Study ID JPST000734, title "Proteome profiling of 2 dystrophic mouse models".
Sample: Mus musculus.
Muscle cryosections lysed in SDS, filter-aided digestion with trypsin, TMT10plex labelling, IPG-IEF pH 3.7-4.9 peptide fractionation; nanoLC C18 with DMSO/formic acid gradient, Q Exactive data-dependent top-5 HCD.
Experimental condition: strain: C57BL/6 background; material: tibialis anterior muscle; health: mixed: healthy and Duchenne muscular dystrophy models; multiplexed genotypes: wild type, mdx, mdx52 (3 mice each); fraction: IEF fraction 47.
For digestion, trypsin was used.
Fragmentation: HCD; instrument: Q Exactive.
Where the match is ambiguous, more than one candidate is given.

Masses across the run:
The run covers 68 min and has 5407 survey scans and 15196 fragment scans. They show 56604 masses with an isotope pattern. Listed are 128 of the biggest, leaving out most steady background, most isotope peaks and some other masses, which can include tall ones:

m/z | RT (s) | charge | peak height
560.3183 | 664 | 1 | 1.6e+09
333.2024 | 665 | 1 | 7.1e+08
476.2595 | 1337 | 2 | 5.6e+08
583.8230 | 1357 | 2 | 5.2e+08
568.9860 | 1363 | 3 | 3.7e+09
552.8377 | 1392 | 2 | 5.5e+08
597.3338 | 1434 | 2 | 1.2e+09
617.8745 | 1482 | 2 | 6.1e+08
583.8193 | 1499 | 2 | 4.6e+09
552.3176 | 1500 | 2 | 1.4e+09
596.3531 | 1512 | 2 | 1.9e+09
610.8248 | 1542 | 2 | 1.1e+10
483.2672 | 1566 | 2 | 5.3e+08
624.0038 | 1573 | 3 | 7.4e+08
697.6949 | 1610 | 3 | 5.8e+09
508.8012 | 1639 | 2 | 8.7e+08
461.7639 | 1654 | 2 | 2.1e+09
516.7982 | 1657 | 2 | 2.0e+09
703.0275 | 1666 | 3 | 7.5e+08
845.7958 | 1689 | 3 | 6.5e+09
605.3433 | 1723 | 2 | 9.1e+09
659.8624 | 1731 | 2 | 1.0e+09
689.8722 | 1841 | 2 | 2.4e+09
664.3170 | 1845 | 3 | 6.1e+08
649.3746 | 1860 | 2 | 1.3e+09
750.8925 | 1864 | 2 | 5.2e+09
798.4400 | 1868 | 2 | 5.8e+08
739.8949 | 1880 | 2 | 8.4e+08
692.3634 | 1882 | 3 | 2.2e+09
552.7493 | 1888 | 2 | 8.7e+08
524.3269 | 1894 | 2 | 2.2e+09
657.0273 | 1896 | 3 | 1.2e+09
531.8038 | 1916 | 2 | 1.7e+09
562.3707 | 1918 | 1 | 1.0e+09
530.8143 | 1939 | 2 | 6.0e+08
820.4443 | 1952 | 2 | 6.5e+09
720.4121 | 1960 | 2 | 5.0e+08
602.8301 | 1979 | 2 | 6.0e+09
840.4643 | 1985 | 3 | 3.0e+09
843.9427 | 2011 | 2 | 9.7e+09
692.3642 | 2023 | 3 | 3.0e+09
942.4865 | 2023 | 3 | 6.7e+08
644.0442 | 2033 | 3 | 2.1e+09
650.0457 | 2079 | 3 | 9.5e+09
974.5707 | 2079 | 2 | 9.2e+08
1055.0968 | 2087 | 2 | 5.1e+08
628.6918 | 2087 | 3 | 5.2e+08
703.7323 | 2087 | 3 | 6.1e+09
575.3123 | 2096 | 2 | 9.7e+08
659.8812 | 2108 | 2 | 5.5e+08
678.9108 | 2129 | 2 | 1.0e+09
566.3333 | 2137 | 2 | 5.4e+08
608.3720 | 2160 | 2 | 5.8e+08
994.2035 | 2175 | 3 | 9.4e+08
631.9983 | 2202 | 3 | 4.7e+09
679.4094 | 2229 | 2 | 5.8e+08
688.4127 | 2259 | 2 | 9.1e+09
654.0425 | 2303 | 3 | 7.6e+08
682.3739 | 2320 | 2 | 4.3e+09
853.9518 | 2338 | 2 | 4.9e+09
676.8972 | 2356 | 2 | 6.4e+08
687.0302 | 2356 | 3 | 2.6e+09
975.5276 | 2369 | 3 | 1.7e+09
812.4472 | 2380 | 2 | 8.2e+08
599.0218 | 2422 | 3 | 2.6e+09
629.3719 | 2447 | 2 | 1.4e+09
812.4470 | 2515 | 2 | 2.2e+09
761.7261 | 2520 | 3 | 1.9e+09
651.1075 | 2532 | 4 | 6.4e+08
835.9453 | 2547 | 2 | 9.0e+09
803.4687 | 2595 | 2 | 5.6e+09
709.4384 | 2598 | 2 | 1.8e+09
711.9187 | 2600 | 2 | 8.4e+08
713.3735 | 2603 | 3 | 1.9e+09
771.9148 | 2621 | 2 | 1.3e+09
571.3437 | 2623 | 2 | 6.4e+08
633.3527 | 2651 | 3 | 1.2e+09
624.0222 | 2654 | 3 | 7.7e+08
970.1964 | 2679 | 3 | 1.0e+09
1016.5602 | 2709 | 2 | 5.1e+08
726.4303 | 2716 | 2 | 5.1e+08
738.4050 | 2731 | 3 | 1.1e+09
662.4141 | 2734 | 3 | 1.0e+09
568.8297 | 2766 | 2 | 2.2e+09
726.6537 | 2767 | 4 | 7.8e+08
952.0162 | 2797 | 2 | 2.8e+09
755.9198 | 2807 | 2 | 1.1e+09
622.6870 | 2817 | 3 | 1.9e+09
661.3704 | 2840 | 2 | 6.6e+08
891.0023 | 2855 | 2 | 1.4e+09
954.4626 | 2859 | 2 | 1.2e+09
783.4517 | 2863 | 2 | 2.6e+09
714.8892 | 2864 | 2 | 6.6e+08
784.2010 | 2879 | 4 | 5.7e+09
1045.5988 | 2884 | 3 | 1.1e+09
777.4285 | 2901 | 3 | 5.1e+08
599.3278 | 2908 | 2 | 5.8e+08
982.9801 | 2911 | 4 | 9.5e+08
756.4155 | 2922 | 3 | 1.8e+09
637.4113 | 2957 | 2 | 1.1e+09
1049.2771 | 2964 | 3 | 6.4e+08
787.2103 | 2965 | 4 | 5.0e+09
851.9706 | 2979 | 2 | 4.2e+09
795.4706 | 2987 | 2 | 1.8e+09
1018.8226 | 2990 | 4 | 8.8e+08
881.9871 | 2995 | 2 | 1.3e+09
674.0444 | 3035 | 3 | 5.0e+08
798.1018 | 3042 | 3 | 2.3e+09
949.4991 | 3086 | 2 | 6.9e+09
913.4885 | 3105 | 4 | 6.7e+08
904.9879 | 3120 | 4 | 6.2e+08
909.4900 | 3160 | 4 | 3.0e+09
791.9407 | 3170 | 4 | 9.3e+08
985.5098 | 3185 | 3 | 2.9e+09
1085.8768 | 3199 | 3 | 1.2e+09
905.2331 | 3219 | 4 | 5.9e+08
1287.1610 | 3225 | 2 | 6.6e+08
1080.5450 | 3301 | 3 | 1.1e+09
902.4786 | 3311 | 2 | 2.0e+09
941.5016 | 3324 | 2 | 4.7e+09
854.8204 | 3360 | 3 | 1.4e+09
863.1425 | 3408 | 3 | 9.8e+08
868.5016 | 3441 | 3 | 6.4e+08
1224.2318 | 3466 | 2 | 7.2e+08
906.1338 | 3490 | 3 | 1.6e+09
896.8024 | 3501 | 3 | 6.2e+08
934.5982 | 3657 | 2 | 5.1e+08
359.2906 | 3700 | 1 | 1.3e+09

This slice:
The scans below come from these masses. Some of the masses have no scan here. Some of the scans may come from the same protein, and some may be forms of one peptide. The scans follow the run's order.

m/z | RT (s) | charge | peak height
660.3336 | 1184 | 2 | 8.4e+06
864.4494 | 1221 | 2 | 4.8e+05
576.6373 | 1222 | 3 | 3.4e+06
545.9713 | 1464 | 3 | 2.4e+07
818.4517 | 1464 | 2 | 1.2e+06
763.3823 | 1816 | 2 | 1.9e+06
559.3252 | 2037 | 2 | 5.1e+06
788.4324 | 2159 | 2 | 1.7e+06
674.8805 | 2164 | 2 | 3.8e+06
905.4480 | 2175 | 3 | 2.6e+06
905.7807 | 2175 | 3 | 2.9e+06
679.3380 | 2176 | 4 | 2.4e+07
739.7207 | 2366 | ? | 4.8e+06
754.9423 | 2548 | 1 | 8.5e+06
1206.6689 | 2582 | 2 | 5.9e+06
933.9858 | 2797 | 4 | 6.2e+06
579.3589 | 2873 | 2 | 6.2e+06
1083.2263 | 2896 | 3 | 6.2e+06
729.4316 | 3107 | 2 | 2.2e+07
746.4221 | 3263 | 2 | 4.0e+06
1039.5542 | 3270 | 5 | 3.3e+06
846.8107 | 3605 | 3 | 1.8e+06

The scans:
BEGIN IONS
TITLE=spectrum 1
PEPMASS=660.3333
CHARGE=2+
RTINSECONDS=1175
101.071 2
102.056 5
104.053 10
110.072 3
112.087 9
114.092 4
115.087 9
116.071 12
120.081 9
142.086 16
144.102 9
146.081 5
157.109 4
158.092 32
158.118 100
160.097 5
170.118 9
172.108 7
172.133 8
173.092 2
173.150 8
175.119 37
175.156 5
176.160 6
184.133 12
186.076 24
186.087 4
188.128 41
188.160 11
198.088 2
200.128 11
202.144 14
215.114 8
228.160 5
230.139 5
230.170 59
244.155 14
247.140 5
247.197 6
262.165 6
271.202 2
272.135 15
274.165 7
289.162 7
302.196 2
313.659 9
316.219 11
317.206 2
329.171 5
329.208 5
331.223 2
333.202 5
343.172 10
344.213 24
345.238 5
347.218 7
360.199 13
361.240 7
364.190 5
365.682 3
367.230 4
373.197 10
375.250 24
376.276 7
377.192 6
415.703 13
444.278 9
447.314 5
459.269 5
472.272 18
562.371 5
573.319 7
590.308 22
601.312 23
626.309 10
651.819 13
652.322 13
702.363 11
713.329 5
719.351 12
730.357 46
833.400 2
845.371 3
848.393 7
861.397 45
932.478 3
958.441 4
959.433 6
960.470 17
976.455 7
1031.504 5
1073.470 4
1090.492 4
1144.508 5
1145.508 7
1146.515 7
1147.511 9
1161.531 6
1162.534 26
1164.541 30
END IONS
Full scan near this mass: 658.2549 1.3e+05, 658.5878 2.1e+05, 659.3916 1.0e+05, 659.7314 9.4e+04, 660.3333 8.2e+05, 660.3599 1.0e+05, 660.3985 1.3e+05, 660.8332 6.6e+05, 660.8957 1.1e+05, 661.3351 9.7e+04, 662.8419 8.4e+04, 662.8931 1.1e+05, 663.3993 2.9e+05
Best hit: (+229.16)-NQEEMVAGGR [0.99]
Protein: Obscurin (Obscn, A2AAJ9)
Fragment assignments: 101.071 -> Imm-Q | 102.056 -> Imm-E | 104.053 -> Imm-M | 112.087 -> Imm-R-NH3 | 157.109 -> y1-H2O | 158.092 -> y1-NH3 | 175.119 -> y1 | 186.087 -> int. AGG | 215.114 -> y2-NH3 | 230.139 -> y5^2 | 230.170 -> tag ion | 272.135 -> y3-NH3 | 289.162 -> y3 | 316.219 -> a1 | 343.172 -> y4-NH3 | 344.213 -> b1 | 360.199 -> y4 | 444.278 -> a2 | 459.269 -> y5 | 472.272 -> b2 | 573.319 -> a3 | 590.308 -> y6 | 601.312 -> b3 | 651.819 -> prec-NH3^2 | 652.322 -> prec-NH3^2+i | 702.363 -> a4 | 713.329 -> b4-NH3 | 719.351 -> y7 | 730.357 -> b4 | 833.400 -> a5 | 848.393 -> y8 | 861.397 -> b5 | 932.478 -> a6 | 958.441 -> y9-H2O | 959.433 -> y9-NH3 | 960.470 -> b6 | 976.455 -> y9 | 1031.504 -> b7

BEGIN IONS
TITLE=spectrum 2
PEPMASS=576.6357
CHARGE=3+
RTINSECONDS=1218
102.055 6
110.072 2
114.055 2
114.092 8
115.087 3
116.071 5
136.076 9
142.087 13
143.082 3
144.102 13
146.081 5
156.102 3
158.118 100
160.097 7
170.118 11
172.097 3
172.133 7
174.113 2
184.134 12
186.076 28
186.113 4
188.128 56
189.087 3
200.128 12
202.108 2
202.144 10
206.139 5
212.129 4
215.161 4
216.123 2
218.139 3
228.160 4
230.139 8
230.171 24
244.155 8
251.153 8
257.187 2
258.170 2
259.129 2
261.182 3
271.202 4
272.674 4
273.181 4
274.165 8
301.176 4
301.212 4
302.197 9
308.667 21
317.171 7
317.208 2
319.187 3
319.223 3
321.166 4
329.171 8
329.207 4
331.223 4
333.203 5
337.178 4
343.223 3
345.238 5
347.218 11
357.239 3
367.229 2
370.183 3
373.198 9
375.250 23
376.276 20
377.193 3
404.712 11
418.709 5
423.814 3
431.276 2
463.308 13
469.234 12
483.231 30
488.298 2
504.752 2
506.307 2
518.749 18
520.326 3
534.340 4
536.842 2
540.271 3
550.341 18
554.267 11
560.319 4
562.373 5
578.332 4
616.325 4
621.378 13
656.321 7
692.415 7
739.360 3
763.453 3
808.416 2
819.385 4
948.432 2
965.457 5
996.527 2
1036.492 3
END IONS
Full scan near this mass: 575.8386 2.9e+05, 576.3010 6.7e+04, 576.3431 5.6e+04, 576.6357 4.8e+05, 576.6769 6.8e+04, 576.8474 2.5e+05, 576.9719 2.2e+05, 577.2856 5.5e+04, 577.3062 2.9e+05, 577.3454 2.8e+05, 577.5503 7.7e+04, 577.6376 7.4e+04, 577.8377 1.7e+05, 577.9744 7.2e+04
Best hit: (+229.16)-RDDGYEAAASSK(+229.16) [0.99]
Protein: U4/U6.U5 tri-snRNP-associated protein 1 (Sart1, Q9Z315)
Fragment assignments: 102.055 -> Imm-E | 136.076 -> Imm-Y | 230.171 -> tag ion | 251.153 -> b2^2 | 308.667 -> b3^2 | 337.178 -> b4^2 | 376.276 -> y1 | 418.709 -> b5^2 | 463.308 -> y2 | 483.231 -> b6^2 | 518.749 -> b7^2 | 550.341 -> y3 | 554.267 -> b8^2 | 616.325 -> b3 | 621.378 -> y4 | 656.321 -> b4-NH3 | 692.415 -> y5 | 763.453 -> y6 | 819.385 -> b5-NH3 | 948.432 -> b6-NH3 | 965.457 -> b6 | 1036.492 -> b7

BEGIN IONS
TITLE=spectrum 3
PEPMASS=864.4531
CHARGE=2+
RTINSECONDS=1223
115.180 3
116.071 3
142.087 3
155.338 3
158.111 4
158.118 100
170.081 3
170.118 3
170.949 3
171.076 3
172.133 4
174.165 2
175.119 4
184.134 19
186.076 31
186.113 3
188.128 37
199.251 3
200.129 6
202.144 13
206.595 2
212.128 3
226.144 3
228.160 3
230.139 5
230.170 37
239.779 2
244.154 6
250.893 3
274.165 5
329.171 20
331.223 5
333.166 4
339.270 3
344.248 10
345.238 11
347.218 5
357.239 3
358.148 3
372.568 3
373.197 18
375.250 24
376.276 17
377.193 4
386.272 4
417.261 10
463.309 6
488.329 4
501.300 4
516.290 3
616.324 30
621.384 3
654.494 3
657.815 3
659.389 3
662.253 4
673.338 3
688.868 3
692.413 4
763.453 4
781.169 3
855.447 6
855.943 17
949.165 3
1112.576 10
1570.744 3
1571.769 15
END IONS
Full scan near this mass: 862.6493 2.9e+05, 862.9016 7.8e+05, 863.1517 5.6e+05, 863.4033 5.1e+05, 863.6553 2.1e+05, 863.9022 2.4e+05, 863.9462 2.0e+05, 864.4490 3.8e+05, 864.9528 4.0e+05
Same neutral mass as scan 2, in a different charge state and at about the same time. Recurring here: scan 2's b3, y1, y2, y4, y5 and y6.
Best hit: (+229.16)-RDDGYEAAASSK(+229.16) [0.99]
Protein: U4/U6.U5 tri-snRNP-associated protein 1 (Sart1, Q9Z315)
Fragment assignments: 230.170 -> tag ion | 376.276 -> y1 | 386.272 -> b1 | 463.309 -> y2 | 501.300 -> b2 | 616.324 -> b3 | 621.384 -> y4 | 673.338 -> b4 | 692.413 -> y5 | 763.453 -> y6 | 855.447 -> prec-H2O^2 | 855.943 -> prec-NH3^2 | 1112.576 -> y9

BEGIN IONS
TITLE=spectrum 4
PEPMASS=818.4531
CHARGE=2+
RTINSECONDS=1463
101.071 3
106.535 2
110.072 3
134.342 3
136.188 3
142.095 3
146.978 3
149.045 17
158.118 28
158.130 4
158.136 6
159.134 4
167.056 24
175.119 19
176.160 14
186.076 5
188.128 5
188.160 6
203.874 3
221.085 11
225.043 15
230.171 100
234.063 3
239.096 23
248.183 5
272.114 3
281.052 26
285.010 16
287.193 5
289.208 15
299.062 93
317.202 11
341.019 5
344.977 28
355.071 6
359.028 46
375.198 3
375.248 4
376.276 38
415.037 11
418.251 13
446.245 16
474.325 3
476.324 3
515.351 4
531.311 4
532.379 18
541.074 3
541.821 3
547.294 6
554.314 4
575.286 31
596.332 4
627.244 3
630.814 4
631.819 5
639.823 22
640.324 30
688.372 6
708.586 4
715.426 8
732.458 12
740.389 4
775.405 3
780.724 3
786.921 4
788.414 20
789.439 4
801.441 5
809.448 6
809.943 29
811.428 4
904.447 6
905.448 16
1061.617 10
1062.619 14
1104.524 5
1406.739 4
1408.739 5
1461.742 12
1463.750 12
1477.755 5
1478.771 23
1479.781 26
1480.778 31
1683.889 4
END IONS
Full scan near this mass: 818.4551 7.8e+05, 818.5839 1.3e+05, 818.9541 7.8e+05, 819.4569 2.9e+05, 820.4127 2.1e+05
Best hit: (+229.16)-SEELSEAERK(+229.16) [0.99]
Protein: Cytoglobin (Cygb, Q9CX80)
Fragment assignments: 230.171 -> tag ion | 289.208 -> a1 | 317.202 -> b1 | 376.276 -> y1 | 418.251 -> a2 | 446.245 -> b2 | 515.351 -> y2-NH3 | 531.311 -> y7^2 | 532.379 -> y2 | 547.294 -> a3 | 575.286 -> b3 | 630.814 -> b9^2 | 688.372 -> b4 | 715.426 -> y4-NH3 | 732.458 -> y4 | 775.405 -> b5 | 809.448 -> prec-H2O^2 | 809.943 -> prec-NH3^2 | 904.447 -> b6 | 1061.617 -> y7 | 1104.524 -> b8

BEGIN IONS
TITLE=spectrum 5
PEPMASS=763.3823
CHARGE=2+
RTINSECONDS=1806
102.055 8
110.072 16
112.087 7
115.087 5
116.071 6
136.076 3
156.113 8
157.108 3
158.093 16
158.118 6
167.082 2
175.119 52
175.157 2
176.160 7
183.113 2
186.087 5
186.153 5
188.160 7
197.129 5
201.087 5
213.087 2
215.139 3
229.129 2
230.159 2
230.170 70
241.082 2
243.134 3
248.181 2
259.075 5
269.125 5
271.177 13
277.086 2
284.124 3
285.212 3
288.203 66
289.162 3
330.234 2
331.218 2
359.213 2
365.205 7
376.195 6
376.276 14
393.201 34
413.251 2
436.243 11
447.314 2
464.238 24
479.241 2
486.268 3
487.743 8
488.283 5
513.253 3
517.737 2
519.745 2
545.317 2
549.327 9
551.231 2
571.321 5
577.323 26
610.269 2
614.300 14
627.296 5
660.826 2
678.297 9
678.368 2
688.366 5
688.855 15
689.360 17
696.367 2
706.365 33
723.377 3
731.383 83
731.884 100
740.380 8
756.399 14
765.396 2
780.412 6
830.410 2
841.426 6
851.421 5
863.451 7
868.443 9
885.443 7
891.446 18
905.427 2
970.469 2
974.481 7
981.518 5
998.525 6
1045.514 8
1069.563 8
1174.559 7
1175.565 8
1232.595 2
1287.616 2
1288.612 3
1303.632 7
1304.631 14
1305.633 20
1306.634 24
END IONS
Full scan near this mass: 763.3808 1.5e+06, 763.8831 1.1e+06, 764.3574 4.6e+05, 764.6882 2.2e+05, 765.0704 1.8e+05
Best hit: (+229.16)-M(+31.99)ALEGQM(+15.99)AELR [0.90]
Protein: Obscurin (Obscn, A2AAJ9)
Fragment assignments: 102.055 -> Imm-E | 112.087 -> Imm-R-NH3 | 157.108 -> y1-H2O | 158.093 -> y1-NH3 | 175.119 -> y1 | 230.170 -> tag ion | 271.177 -> y2-NH3 | 288.203 -> y2 | 365.205 -> a1 | 393.201 -> b1 | 436.243 -> a2 | 464.238 -> b2 | 488.283 -> y4 | 549.327 -> a3 | 571.321 -> y5-CH4SO | 577.323 -> b3 | 678.368 -> a4 | 706.365 -> b4 | 731.383 -> prec-CH4SO^2 | 731.884 -> prec-CH4SO^2+i | 756.399 -> y7-CH4SO | 863.451 -> a6 | 885.443 -> y8-CH4SO | 891.446 -> b6 | 974.481 -> b7-CH4SO | 998.525 -> y9-CH4SO | 1045.514 -> b8-CH4SO | 1069.563 -> y10-CH4SO | 1174.559 -> b9-CH4SO | 1175.565 -> b9-CH4SO+i

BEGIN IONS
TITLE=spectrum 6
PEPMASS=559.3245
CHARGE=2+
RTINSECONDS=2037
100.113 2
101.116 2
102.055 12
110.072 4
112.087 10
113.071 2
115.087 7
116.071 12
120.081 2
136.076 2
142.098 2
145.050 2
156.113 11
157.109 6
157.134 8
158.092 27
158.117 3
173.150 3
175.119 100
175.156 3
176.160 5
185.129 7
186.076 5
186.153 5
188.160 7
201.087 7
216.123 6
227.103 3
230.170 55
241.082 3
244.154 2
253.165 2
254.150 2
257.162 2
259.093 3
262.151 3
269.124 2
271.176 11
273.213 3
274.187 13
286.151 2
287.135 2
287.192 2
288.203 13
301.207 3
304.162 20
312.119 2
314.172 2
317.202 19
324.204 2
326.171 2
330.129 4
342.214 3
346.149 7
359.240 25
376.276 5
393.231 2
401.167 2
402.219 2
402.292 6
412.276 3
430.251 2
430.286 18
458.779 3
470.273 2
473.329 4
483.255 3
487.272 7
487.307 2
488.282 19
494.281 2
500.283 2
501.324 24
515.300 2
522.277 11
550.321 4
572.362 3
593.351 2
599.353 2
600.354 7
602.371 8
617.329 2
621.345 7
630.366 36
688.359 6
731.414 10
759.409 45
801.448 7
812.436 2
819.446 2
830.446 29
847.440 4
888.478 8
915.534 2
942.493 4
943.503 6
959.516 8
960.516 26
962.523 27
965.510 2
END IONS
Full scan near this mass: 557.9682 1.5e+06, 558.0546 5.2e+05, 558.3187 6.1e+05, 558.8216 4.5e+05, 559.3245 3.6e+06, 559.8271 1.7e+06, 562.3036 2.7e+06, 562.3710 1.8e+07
Best hit: (+229.16)-SLAEEALR [0.99]
Protein: F-box/SPRY domain-containing protein 1 (Fbxo45, Q8K3B1)
Fragment assignments: 102.055 -> Imm-E | 112.087 -> Imm-R-NH3 | 157.109 -> y1-H2O | 157.134 -> int. LA-CO | 158.092 -> y1-NH3 | 175.119 -> y1 | 185.129 -> int. LA | 201.087 -> int. AE | 230.170 -> tag ion | 241.082 -> int. EE-H2O | 259.093 -> int. EE | 271.176 -> y2-NH3 | 288.203 -> y2 | 312.119 -> int. AEE-H2O | 314.172 -> int. LAE | 317.202 -> b1 | 330.129 -> int. AEE | 342.214 -> y3-NH3 | 359.240 -> y3 | 401.167 -> int. AEEA | 402.292 -> a2 | 412.276 -> b2-H2O | 430.286 -> b2 | 470.273 -> y4-H2O | 473.329 -> a3 | 488.282 -> y4 | 501.324 -> b3 | 550.321 -> prec-H2O^2 | 602.371 -> a4 | 617.329 -> y5 | 630.366 -> b4 | 688.359 -> y6 | 731.414 -> a5 | 759.409 -> b5 | 801.448 -> y7 | 812.436 -> b6-H2O | 830.446 -> b6

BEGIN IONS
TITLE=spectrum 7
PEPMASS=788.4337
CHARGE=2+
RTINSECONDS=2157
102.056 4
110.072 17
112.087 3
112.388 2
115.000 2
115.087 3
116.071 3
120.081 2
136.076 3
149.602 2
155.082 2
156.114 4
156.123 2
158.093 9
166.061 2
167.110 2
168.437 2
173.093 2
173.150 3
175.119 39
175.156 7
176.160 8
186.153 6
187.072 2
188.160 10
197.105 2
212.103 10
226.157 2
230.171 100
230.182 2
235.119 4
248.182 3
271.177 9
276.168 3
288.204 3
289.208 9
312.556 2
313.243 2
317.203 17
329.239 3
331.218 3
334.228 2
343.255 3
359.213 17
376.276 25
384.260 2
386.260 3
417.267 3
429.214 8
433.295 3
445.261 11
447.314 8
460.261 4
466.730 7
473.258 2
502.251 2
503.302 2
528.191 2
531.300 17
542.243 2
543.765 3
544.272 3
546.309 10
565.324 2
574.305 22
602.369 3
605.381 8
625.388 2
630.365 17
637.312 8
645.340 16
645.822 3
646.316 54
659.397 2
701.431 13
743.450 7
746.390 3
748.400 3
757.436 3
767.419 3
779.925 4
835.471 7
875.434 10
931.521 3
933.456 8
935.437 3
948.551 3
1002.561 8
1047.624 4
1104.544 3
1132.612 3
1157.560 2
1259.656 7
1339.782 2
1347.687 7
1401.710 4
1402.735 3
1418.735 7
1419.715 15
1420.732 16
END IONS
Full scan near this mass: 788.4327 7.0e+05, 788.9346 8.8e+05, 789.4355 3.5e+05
Best hit: (+229.16)-SQEATEGATAILR [0.99]
Protein: Obscurin (Obscn, A2AAJ9)
Fragment assignments: 102.056 -> Imm-E | 112.087 -> Imm-R-NH3 | 158.093 -> y1-NH3 | 175.119 -> y1 | 230.171 -> tag ion | 271.177 -> y2-NH3 | 288.204 -> y2 | 289.208 -> a1 | 317.203 -> b1 | 384.260 -> y3-NH3 | 417.267 -> a2 | 445.261 -> b2 | 546.309 -> a3 | 574.305 -> b3 | 645.340 -> b4 | 701.431 -> y7 | 746.390 -> b5 | 779.925 -> prec-NH3^2 | 875.434 -> b6 | 931.521 -> y9 | 1002.561 -> y10 | 1104.544 -> b9 | 1157.560 -> b10-H2O | 1259.656 -> y12

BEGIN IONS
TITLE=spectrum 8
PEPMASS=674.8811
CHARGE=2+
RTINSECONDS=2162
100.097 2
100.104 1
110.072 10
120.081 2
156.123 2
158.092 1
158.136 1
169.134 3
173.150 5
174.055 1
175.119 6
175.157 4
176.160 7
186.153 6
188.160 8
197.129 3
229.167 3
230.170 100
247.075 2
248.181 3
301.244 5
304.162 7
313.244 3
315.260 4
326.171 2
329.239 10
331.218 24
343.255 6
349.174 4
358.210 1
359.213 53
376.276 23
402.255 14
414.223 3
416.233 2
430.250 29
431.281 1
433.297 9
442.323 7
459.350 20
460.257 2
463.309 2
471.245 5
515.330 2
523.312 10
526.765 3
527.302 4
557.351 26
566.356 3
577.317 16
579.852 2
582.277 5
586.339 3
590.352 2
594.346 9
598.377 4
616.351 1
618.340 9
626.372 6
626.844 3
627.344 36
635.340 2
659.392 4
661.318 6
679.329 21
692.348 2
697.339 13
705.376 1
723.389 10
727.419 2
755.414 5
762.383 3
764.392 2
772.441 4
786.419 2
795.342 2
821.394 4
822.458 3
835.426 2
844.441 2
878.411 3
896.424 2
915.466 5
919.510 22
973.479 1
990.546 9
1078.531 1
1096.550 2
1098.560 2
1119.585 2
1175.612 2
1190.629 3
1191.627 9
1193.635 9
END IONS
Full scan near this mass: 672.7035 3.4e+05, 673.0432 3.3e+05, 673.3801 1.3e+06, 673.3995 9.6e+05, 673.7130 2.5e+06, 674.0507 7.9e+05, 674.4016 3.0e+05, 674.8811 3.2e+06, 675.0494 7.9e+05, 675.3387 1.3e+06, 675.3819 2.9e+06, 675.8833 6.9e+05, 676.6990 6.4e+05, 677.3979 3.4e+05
Best hit: (+229.16)-EAPVEW(+31.99)K(+229.16) [0.90]
Protein: Obscurin (Obscn, A2AAJ9)
Fragment assignments: 230.170 -> tag ion | 326.171 -> int. PVE | 331.218 -> a1 | 359.213 -> b1 | 376.276 -> y1 | 402.255 -> a2 | 430.250 -> b2 | 460.257 -> y5^2 | 527.302 -> b3 | 577.317 -> y2-NH3 | 594.346 -> y2 | 598.377 -> a4 | 626.372 -> b4 | 705.376 -> y3-H2O | 723.389 -> y3 | 727.419 -> a5 | 755.414 -> b5 | 822.458 -> y4 | 919.510 -> y5 | 973.479 -> b6 | 990.546 -> y6

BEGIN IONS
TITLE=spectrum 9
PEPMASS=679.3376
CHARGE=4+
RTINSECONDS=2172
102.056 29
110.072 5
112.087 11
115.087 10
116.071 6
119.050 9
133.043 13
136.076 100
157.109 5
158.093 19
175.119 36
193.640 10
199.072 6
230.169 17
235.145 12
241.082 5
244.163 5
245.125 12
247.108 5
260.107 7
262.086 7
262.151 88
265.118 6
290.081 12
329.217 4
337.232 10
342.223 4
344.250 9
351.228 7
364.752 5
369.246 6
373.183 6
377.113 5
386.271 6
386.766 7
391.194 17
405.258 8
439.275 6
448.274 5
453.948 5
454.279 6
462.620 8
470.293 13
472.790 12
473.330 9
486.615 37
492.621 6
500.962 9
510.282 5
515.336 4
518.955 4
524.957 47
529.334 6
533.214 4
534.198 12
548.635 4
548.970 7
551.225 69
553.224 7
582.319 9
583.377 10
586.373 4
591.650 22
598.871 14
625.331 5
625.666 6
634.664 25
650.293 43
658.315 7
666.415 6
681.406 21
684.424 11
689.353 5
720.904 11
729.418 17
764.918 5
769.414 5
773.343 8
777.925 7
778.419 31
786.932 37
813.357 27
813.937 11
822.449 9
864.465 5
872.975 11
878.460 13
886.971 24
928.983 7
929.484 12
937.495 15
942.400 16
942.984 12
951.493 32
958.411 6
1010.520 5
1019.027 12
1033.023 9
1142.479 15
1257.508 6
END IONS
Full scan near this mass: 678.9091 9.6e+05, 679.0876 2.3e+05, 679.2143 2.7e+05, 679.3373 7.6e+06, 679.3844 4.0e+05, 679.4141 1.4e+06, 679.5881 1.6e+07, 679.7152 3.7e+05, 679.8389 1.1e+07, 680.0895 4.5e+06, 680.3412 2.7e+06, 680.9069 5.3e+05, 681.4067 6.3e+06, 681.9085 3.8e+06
Best hit: (+229.16)-RTLTVSGLREDDAEEYVC(+57.02)ESR [0.99]
Protein: Obscurin (Obscn, A2AAJ9)
Fragment assignments: 102.056 -> Imm-E | 112.087 -> Imm-R-NH3 | 133.043 -> Imm-C(cam) | 136.076 -> Imm-Y | 157.109 -> y1-H2O | 158.093 -> y1-NH3 | 175.119 -> y1 | 193.640 -> b1^2 | 230.169 -> tag ion | 244.163 -> b2^2 | 245.125 -> y2-NH3 | 260.107 -> int. VC(+57.02) | 262.086 -> int. C(+57.02)E-CO | 262.151 -> y2 | 290.081 -> int. C(+57.02)E | 342.223 -> b4-H2O^2 | 351.228 -> b4^2 | 373.183 -> y3-H2O | 377.113 -> int. C(+57.02)ES | 386.271 -> b1 | 391.194 -> y3 | 405.258 -> b9^3 | 448.274 -> b10^3 | 470.293 -> b2-NH3 | 472.790 -> b7^2 | 486.615 -> b11^3 | 524.957 -> b12^3 | 529.334 -> b8^2 | 533.214 -> y4-H2O | 534.198 -> y4-NH3 | 548.635 -> b13^3 | 548.970 -> b13^3+i | 551.225 -> y4 | 583.377 -> b3-NH3 | 591.650 -> b14^3 | 598.871 -> b9-NH3^2 | 634.664 -> b15^3 | 650.293 -> y5 | 684.424 -> b4-NH3 | 720.904 -> b11-NH3^2 | 729.418 -> b11^2 | 777.925 -> b12-H2O^2 | 778.419 -> b12-NH3^2 | 786.932 -> b12^2 | 813.357 -> y6 | 813.937 -> b13-NH3^2 | 822.449 -> b13^2 | 878.460 -> b14-NH3^2 | 886.971 -> b14^2 | 942.400 -> y7 | 942.984 -> b15-NH3^2 | 951.493 -> b15^2 | 1033.023 -> b16^2 | 1142.479 -> y9 | 1257.508 -> y10

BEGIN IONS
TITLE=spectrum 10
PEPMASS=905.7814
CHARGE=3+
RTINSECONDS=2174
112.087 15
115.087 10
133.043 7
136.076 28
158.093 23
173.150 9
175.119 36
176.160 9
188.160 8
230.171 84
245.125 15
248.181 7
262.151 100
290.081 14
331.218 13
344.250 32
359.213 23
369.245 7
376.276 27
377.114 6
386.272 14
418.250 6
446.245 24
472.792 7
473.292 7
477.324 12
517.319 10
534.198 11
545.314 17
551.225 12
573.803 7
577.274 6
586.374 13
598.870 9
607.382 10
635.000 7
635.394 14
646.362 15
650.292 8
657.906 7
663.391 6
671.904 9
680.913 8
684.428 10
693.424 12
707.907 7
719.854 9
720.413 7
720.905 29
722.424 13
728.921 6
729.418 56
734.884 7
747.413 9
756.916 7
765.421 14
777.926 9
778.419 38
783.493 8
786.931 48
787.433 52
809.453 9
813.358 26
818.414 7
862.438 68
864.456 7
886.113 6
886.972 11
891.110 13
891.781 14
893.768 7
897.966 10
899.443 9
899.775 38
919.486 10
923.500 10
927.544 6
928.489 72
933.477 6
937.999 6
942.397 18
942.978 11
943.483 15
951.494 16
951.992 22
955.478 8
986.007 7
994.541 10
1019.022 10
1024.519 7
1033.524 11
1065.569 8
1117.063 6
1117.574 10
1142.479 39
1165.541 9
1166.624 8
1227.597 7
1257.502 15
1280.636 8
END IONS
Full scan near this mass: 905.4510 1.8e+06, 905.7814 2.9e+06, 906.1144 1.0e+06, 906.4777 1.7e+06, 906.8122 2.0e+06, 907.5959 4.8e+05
Best hit: (+229.16)-RTLTVSGLREDDAEEYVC(+57.02)ESR via the M+1 peak [0.99]
Protein: Obscurin (Obscn, A2AAJ9)
Fragment assignments: 112.087 -> Imm-R-NH3 | 133.043 -> Imm-C(cam) | 136.076 -> Imm-Y | 158.093 -> y1-NH3 | 175.119 -> y1 | 230.171 -> tag ion | 245.125 -> y2-NH3 | 262.151 -> y2 | 290.081 -> int. C(+57.02)E | 377.114 -> int. C(+57.02)ES | 386.272 -> b1 | 472.792 -> b7^2 | 473.292 -> b7^2+i | 534.198 -> y4-NH3 | 551.225 -> y4 | 598.870 -> b9-NH3^2 | 607.382 -> b9^2 | 650.292 -> y5 | 663.391 -> b10-NH3^2 | 671.904 -> b10^2 | 684.428 -> b4-NH3 | 720.413 -> b11-H2O^2 | 720.905 -> b11-NH3^2 | 729.418 -> b11^2 | 777.926 -> b12-H2O^2 | 778.419 -> b12-NH3^2 | 783.493 -> b5-NH3 | 786.931 -> b12^2 | 787.433 -> b12^2+i | 813.358 -> y6 | 886.972 -> b14^2 | 899.443 -> prec-H2O^3 | 899.775 -> prec-NH3^3 | 927.544 -> b7-NH3 | 942.397 -> y7 | 942.978 -> b15-NH3^2 | 943.483 -> b15-NH3^2+i | 951.494 -> b15^2 | 951.992 -> b15^2+i | 1024.519 -> b16-NH3^2 | 1142.479 -> y9 | 1257.502 -> y10

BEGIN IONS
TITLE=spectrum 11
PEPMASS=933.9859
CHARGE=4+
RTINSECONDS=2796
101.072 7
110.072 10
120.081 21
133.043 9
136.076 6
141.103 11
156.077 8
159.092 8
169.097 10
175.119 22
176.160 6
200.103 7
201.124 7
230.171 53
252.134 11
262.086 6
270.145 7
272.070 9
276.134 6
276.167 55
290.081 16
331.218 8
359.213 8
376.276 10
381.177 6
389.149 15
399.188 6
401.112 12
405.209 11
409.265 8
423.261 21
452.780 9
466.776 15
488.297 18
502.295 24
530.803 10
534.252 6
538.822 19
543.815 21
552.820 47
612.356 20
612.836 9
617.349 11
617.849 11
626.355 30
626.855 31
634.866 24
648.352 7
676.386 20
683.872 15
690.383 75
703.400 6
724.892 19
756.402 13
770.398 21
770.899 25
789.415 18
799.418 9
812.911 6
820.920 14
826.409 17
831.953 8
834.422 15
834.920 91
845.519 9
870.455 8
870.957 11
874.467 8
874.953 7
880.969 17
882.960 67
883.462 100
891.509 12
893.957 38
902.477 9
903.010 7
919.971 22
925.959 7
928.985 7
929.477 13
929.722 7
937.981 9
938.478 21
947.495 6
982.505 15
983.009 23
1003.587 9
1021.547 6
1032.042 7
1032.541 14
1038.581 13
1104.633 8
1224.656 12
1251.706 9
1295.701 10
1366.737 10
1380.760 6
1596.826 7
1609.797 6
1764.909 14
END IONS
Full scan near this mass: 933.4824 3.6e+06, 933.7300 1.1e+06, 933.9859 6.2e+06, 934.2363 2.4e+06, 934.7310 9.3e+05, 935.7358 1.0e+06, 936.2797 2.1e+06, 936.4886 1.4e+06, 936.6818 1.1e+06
Best hit: (+229.16)-EK(+229.16)ESATFQC(+57.02)EVAQPATEAAWFK(+229.16)EETR via the M+2 peak [0.99]
Protein: Obscurin (Obscn, A2AAJ9)
Fragment assignments: 101.072 -> Imm-Q | 120.081 -> Imm-F | 133.043 -> Imm-C(cam) | 141.103 -> int. PA-CO | 159.092 -> Imm-W | 169.097 -> int. PA | 175.119 -> y1 | 200.103 -> int. AQ | 230.171 -> tag ion | 252.134 -> int. PAT-H2O | 262.086 -> int. C(+57.02)E-CO | 270.145 -> int. PAT | 272.070 -> int. C(+57.02)E-H2O | 276.134 -> int. FQ | 276.167 -> y2 | 290.081 -> int. C(+57.02)E | 331.218 -> a1 | 359.213 -> b1 | 389.149 -> int. C(+57.02)EV | 399.188 -> int. PATE | 405.209 -> y3 | 423.261 -> b3^2 | 466.776 -> b4^2 | 502.295 -> b5^2 | 534.252 -> y4 | 543.815 -> b6-H2O^2 | 552.820 -> b6^2 | 612.836 -> y7^2 | 617.349 -> b7-H2O^2 | 617.849 -> b7-H2O^2+i | 626.355 -> b7^2 | 626.855 -> b7^2+i | 648.352 -> y8^2 | 683.872 -> y9^2 | 690.383 -> b8^2 | 770.398 -> b9^2 | 770.899 -> b9^2+i | 826.409 -> b10-NH3^2 | 834.920 -> b10^2 | 845.519 -> b3 | 882.960 -> y13^2 | 883.462 -> y13^2+i | 891.509 -> y5 | 919.971 -> b12^2 | 928.985 -> prec-H2O^4 | 937.981 -> y14-H2O^2 | 938.478 -> y14-NH3^2 | 982.505 -> y15^2 | 983.009 -> y15^2+i | 1003.587 -> b5 | 1021.547 -> y6-NH3 | 1032.042 -> y16^2 | 1032.541 -> y16^2+i | 1038.581 -> y6 | 1104.633 -> b6 | 1224.656 -> y7 | 1251.706 -> b7 | 1295.701 -> y8 | 1366.737 -> y9 | 1596.826 -> y11 | 1764.909 -> y13

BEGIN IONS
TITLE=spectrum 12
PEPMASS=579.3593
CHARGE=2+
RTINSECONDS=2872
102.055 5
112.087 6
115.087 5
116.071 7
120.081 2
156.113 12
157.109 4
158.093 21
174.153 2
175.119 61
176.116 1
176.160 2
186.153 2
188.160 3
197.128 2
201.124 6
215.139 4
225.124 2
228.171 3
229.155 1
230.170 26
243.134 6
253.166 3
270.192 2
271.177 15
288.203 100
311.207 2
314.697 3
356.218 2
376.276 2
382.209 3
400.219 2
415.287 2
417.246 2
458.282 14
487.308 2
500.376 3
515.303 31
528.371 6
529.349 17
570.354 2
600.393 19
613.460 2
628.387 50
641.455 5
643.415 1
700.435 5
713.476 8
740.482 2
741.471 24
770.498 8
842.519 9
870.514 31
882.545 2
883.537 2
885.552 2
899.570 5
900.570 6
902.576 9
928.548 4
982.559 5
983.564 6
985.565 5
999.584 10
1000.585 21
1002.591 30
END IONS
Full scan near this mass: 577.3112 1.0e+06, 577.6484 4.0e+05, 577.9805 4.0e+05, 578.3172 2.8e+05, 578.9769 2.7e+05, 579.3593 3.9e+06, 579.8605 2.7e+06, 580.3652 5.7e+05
Best hit: (+229.16)-K(+100.02)GLLELR [0.90]
Protein: Obscurin (Obscn, A2AAJ9)
Fragment assignments: 102.055 -> Imm-E | 112.087 -> Imm-R-NH3 | 157.109 -> y1-H2O | 158.093 -> y1-NH3 | 175.119 -> y1 | 215.139 -> int. LE-CO | 225.124 -> int. LE-H2O | 230.170 -> tag ion | 243.134 -> int. LE | 270.192 -> y2-H2O | 271.177 -> y2-NH3 | 288.203 -> y2 | 356.218 -> int. LLE | 400.219 -> y3-NH3 | 417.246 -> y3 | 458.282 -> b1 | 487.308 -> a2 | 515.303 -> b2 | 570.354 -> prec-H2O^2 | 600.393 -> a3 | 628.387 -> b3 | 643.415 -> y5 | 700.435 -> y6 | 713.476 -> a4 | 741.471 -> b4 | 842.519 -> a5 | 870.514 -> b5

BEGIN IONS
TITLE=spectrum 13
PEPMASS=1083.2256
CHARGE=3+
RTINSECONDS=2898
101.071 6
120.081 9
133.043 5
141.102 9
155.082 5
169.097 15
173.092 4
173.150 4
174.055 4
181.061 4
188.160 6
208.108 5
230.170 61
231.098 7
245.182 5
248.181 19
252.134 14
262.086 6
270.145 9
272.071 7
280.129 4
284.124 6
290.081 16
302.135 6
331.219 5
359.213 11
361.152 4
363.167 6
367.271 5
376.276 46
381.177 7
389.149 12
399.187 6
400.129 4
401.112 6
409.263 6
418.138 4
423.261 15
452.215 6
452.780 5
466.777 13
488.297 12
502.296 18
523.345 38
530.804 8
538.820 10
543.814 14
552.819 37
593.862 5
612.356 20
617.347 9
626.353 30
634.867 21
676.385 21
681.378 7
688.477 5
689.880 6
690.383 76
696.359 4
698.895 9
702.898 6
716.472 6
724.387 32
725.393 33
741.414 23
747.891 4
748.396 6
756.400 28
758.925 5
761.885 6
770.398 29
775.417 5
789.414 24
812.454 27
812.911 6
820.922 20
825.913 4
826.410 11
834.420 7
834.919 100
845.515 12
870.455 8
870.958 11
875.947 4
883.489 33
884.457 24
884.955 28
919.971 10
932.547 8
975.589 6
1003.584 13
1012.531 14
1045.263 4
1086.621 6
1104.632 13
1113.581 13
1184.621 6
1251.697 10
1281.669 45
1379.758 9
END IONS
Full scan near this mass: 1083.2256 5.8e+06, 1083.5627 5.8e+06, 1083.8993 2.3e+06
Best hit: (+229.16)-EK(+229.16)ESATFQC(+57.02)EVAQPATEAAW(+31.99)FK(+229.16) [0.90]
Protein: Obscurin (Obscn, A2AAJ9)
Fragment assignments: 101.071 -> Imm-Q | 120.081 -> Imm-F | 133.043 -> Imm-C(cam) | 141.102 -> int. PA-CO | 155.082 -> int. AT-H2O | 169.097 -> int. PA | 173.092 -> int. AT | 230.170 -> tag ion | 231.098 -> int. TE | 252.134 -> int. PAT-H2O | 262.086 -> int. C(+57.02)E-CO | 270.145 -> int. PAT | 272.071 -> int. C(+57.02)E-H2O | 284.124 -> int. ATE-H2O | 290.081 -> int. C(+57.02)E | 302.135 -> int. ATE | 331.219 -> a1 | 359.213 -> b1 | 361.152 -> int. AAW(+31.99) | 376.276 -> y1 | 389.149 -> int. C(+57.02)EV | 399.187 -> int. PATE | 400.129 -> int. QC(+57.02)E-H2O | 418.138 -> int. QC(+57.02)E | 423.261 -> b3^2 | 466.777 -> b4^2 | 502.296 -> b5^2 | 523.345 -> y2 | 543.814 -> b6-H2O^2 | 552.819 -> b6^2 | 617.347 -> b7-H2O^2 | 626.353 -> b7^2 | 681.378 -> b8-H2O^2 | 688.477 -> a2 | 690.383 -> b8^2 | 696.359 -> y10-H2O^2 | 716.472 -> b2 | 724.387 -> y3-NH3 | 741.414 -> y3 | 761.885 -> b9-NH3^2 | 770.398 -> b9^2 | 812.454 -> y4 | 825.913 -> b10-H2O^2 | 826.410 -> b10-NH3^2 | 834.919 -> b10^2 | 845.515 -> b3 | 875.947 -> b11-NH3^2 | 883.489 -> y5 | 884.457 -> b11^2 | 884.955 -> b11^2+i | 919.971 -> b12^2 | 932.547 -> b4 | 975.589 -> a5 | 1003.584 -> b5 | 1012.531 -> y6 | 1086.621 -> b6-H2O | 1104.632 -> b6 | 1113.581 -> y7 | 1184.621 -> y8 | 1251.697 -> b7 | 1281.669 -> y9 | 1379.758 -> b8

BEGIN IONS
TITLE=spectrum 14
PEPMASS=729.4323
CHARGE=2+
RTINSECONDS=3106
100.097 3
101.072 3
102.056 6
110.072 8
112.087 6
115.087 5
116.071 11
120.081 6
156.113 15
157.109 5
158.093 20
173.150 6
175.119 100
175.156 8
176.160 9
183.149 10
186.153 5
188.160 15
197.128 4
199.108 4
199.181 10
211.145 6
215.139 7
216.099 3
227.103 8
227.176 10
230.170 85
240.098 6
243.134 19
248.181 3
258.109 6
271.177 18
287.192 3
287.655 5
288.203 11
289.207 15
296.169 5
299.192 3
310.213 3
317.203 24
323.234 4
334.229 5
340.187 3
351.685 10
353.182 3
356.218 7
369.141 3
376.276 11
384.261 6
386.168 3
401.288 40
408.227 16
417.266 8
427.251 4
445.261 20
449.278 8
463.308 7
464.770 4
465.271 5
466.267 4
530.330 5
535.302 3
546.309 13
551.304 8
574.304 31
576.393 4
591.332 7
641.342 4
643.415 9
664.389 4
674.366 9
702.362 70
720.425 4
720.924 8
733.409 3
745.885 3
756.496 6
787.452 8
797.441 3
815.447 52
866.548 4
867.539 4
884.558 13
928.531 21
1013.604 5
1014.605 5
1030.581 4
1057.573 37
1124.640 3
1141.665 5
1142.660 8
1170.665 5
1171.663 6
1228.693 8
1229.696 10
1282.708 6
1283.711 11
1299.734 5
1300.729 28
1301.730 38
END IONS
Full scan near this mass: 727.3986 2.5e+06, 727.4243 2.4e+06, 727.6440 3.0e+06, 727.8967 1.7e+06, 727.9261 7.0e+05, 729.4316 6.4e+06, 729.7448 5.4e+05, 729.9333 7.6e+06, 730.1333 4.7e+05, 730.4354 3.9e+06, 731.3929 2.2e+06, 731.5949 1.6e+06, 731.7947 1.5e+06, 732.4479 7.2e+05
Best hit: (+229.16)-SQEQILEILR [0.99]
Protein: Nucleoprotein TPR (Tpr, F6ZDS4)
Fragment assignments: 101.072 -> Imm-Q | 102.056 -> Imm-E | 112.087 -> Imm-R-NH3 | 157.109 -> y1-H2O | 158.093 -> y1-NH3 | 175.119 -> y1 | 199.181 -> int. IL-CO | 215.139 -> int. LE-CO | 227.176 -> int. IL | 230.170 -> tag ion | 240.098 -> int. QE-H2O | 243.134 -> int. LE | 258.109 -> int. QE | 271.177 -> y2-NH3 | 288.203 -> y2 | 289.207 -> a1 | 317.203 -> b1 | 356.218 -> int. ILE | 384.261 -> y3-NH3 | 386.168 -> int. QEQ | 401.288 -> y3 | 417.266 -> a2 | 427.251 -> b2-H2O | 445.261 -> b2 | 530.330 -> y4 | 546.309 -> a3 | 574.304 -> b3 | 643.415 -> y5 | 674.366 -> a4 | 702.362 -> b4 | 720.425 -> prec-H2O^2 | 720.924 -> prec-NH3^2 | 756.496 -> y6 | 787.452 -> a5 | 797.441 -> b5-H2O | 815.447 -> b5 | 866.548 -> y7-H2O | 867.539 -> y7-NH3 | 884.558 -> y7 | 928.531 -> b6 | 1013.604 -> y8 | 1014.605 -> y8+i | 1057.573 -> b7 | 1124.640 -> y9-NH3 | 1141.665 -> y9 | 1142.660 -> a8 | 1170.665 -> b8 | 1171.663 -> b8+i

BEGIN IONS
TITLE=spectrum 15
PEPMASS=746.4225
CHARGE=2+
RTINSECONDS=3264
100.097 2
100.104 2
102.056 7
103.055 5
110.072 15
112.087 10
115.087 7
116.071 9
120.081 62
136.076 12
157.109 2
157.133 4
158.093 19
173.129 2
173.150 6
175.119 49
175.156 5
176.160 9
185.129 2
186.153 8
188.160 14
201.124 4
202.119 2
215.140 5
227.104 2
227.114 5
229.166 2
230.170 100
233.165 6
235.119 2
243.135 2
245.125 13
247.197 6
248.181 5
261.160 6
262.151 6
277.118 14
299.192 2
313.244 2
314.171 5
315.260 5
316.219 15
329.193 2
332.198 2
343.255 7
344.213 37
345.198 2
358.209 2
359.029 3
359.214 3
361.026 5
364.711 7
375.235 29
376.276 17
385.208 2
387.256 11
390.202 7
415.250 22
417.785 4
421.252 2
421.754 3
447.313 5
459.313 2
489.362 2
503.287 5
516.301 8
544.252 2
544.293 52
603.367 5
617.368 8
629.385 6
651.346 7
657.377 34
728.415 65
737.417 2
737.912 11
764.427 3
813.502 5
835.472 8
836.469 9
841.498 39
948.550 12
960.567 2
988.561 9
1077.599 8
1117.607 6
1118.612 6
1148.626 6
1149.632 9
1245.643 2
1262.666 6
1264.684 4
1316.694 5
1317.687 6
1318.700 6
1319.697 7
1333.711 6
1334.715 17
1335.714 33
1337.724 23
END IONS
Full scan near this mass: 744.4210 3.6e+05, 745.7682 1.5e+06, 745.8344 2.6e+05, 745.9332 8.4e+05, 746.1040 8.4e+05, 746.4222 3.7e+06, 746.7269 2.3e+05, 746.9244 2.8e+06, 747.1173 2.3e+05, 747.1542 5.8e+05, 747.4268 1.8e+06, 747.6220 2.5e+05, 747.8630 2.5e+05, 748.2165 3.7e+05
Best hit: (+229.16)-NAELALFELSR [0.99]
Protein: Tetratricopeptide repeat domain 13 (Ttc13, A0A1L1SSC7)
Fragment assignments: 102.056 -> Imm-E | 112.087 -> Imm-R-NH3 | 120.081 -> Imm-F | 157.109 -> y1-H2O | 157.133 -> int. LA-CO | 158.093 -> y1-NH3 | 173.129 -> int. LS-CO | 175.119 -> y1 | 185.129 -> int. LA | 201.124 -> int. LS | 215.140 -> int. EL-CO | 230.170 -> tag ion | 233.165 -> int. LF-CO | 243.135 -> int. EL | 245.125 -> y2-NH3 | 261.160 -> int. LF | 262.151 -> y2 | 277.118 -> int. FE | 314.171 -> int. AEL | 316.219 -> a1 | 332.198 -> int. ALF | 344.213 -> b1 | 358.209 -> y3-NH3 | 375.235 -> y3 | 385.208 -> int. AELA | 387.256 -> a2 | 390.202 -> int. LFE | 415.250 -> b2 | 503.287 -> int. LFEL | 516.301 -> a3 | 544.293 -> b3 | 629.385 -> a4 | 651.346 -> y5 | 657.377 -> b4 | 728.415 -> b5 | 737.417 -> prec-H2O^2 | 737.912 -> prec-NH3^2 | 764.427 -> y6 | 813.502 -> a6 | 835.472 -> y7 | 841.498 -> b6 | 948.550 -> y8 | 960.567 -> a7 | 988.561 -> b7 | 1077.599 -> y9 | 1117.607 -> b8 | 1118.612 -> b8+i | 1148.626 -> y10

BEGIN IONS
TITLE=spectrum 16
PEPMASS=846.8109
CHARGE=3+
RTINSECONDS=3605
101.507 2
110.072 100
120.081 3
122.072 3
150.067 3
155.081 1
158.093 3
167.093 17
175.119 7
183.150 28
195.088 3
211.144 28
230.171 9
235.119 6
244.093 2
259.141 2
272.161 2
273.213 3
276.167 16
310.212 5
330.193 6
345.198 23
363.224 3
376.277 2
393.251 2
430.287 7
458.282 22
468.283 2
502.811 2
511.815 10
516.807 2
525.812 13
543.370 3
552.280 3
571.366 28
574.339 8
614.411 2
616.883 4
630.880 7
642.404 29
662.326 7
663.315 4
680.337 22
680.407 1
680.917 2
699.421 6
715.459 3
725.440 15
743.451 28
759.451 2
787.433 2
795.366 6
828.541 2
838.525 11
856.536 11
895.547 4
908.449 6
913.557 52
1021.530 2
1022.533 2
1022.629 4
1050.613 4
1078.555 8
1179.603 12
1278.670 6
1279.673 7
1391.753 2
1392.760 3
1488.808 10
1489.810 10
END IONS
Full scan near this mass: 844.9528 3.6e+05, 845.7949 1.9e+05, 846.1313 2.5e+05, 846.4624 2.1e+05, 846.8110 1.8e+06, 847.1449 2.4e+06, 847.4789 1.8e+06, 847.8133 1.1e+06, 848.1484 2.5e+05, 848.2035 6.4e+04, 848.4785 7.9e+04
Best hit: (+229.16)-DILATLGHPLVTGLLDQFETR [0.99]
Protein: Obscurin (Obscn, A2AAJ9)
Fragment assignments: 110.072 -> Imm-H | 120.081 -> Imm-F | 158.093 -> y1-NH3 | 167.093 -> int. GH-CO | 175.119 -> y1 | 183.150 -> int. PL-CO | 195.088 -> int. GH | 211.144 -> int. PL | 230.171 -> tag ion | 235.119 -> int. HP | 244.093 -> int. DQ | 259.141 -> y2-NH3 | 272.161 -> int. TLG | 276.167 -> y2 | 310.212 -> int. PLV | 345.198 -> b1 | 430.287 -> a2 | 458.282 -> b2 | 468.283 -> int. PLVTG | 516.807 -> b8-H2O^2 | 525.812 -> b8^2 | 543.370 -> a3 | 552.280 -> y4 | 571.366 -> b3 | 574.339 -> b9^2 | 614.411 -> a4 | 630.880 -> b10^2 | 642.404 -> b4 | 662.326 -> y5-H2O | 663.315 -> y5-NH3 | 680.337 -> y5 | 715.459 -> a5 | 725.440 -> b5-H2O | 743.451 -> b5 | 759.451 -> b13^2 | 795.366 -> y6 | 828.541 -> a6 | 838.525 -> b6-H2O | 856.536 -> b6 | 895.547 -> b7-H2O | 908.449 -> y7 | 913.557 -> b7 | 1021.530 -> y8 | 1022.533 -> y8+i | 1050.613 -> b8 | 1078.555 -> y9 | 1179.603 -> y10 | 1278.670 -> y11 | 1279.673 -> y11+i | 1391.753 -> y12 | 1392.760 -> y12+i | 1488.808 -> y13 | 1489.810 -> y13+i

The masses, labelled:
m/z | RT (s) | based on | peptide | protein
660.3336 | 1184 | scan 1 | (+229.16)-NQEEMVAGGR | Obscn
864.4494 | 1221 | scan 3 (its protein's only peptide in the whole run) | (+229.16)-RDDGYEAAASSK(+229.16) | Sart1 (rests on one peptide)
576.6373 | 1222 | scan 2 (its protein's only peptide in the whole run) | (+229.16)-RDDGYEAAASSK(+229.16) | Sart1 (rests on one peptide)
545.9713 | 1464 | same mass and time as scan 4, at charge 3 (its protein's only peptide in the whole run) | (+229.16)-SEELSEAERK(+229.16) | Cygb (rests on one peptide)
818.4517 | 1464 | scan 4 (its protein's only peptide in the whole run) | (+229.16)-SEELSEAERK(+229.16) | Cygb (rests on one peptide)
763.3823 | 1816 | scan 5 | (+229.16)-M(+31.99)ALEGQM(+15.99)AELR | Obscn
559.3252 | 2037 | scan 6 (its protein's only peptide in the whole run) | (+229.16)-SLAEEALR | Fbxo45 (rests on one peptide)
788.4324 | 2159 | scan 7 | (+229.16)-SQEATEGATAILR | Obscn
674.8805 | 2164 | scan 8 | (+229.16)-EAPVEW(+31.99)K(+229.16) | Obscn
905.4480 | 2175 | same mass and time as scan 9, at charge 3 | (+229.16)-RTLTVSGLREDDAEEYVC(+57.02)ESR | Obscn
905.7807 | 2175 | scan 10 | (+229.16)-RTLTVSGLREDDAEEYVC(+57.02)ESR via the M+1 peak | Obscn
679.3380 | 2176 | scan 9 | (+229.16)-RTLTVSGLREDDAEEYVC(+57.02)ESR | Obscn
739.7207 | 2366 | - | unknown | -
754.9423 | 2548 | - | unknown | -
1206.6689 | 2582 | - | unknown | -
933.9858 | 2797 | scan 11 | (+229.16)-EK(+229.16)ESATFQC(+57.02)EVAQPATEAAWFK(+229.16)EETR via the M+2 peak | Obscn
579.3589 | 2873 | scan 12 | (+229.16)-K(+100.02)GLLELR | Obscn
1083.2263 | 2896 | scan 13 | (+229.16)-EK(+229.16)ESATFQC(+57.02)EVAQPATEAAW(+31.99)FK(+229.16) | Obscn
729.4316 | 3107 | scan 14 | (+229.16)-SQEQILEILR | Tpr
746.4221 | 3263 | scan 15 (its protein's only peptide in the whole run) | (+229.16)-NAELALFELSR | Ttc13 (rests on one peptide)
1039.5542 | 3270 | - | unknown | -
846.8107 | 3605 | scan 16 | (+229.16)-DILATLGHPLVTGLLDQFETR | Obscn

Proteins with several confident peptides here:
- Scans 1, 5, 7, 8, 9, 10, 11, 12, 13 and 16: 9 peptides of Obscurin (Obscn, A2AAJ9). These scans cover residues 344-369, 454-463, 2296-2316, 2948-2958, 3382-3388, 3732-3738, 3978-3990 and 7462-7482 of its 8886 residues.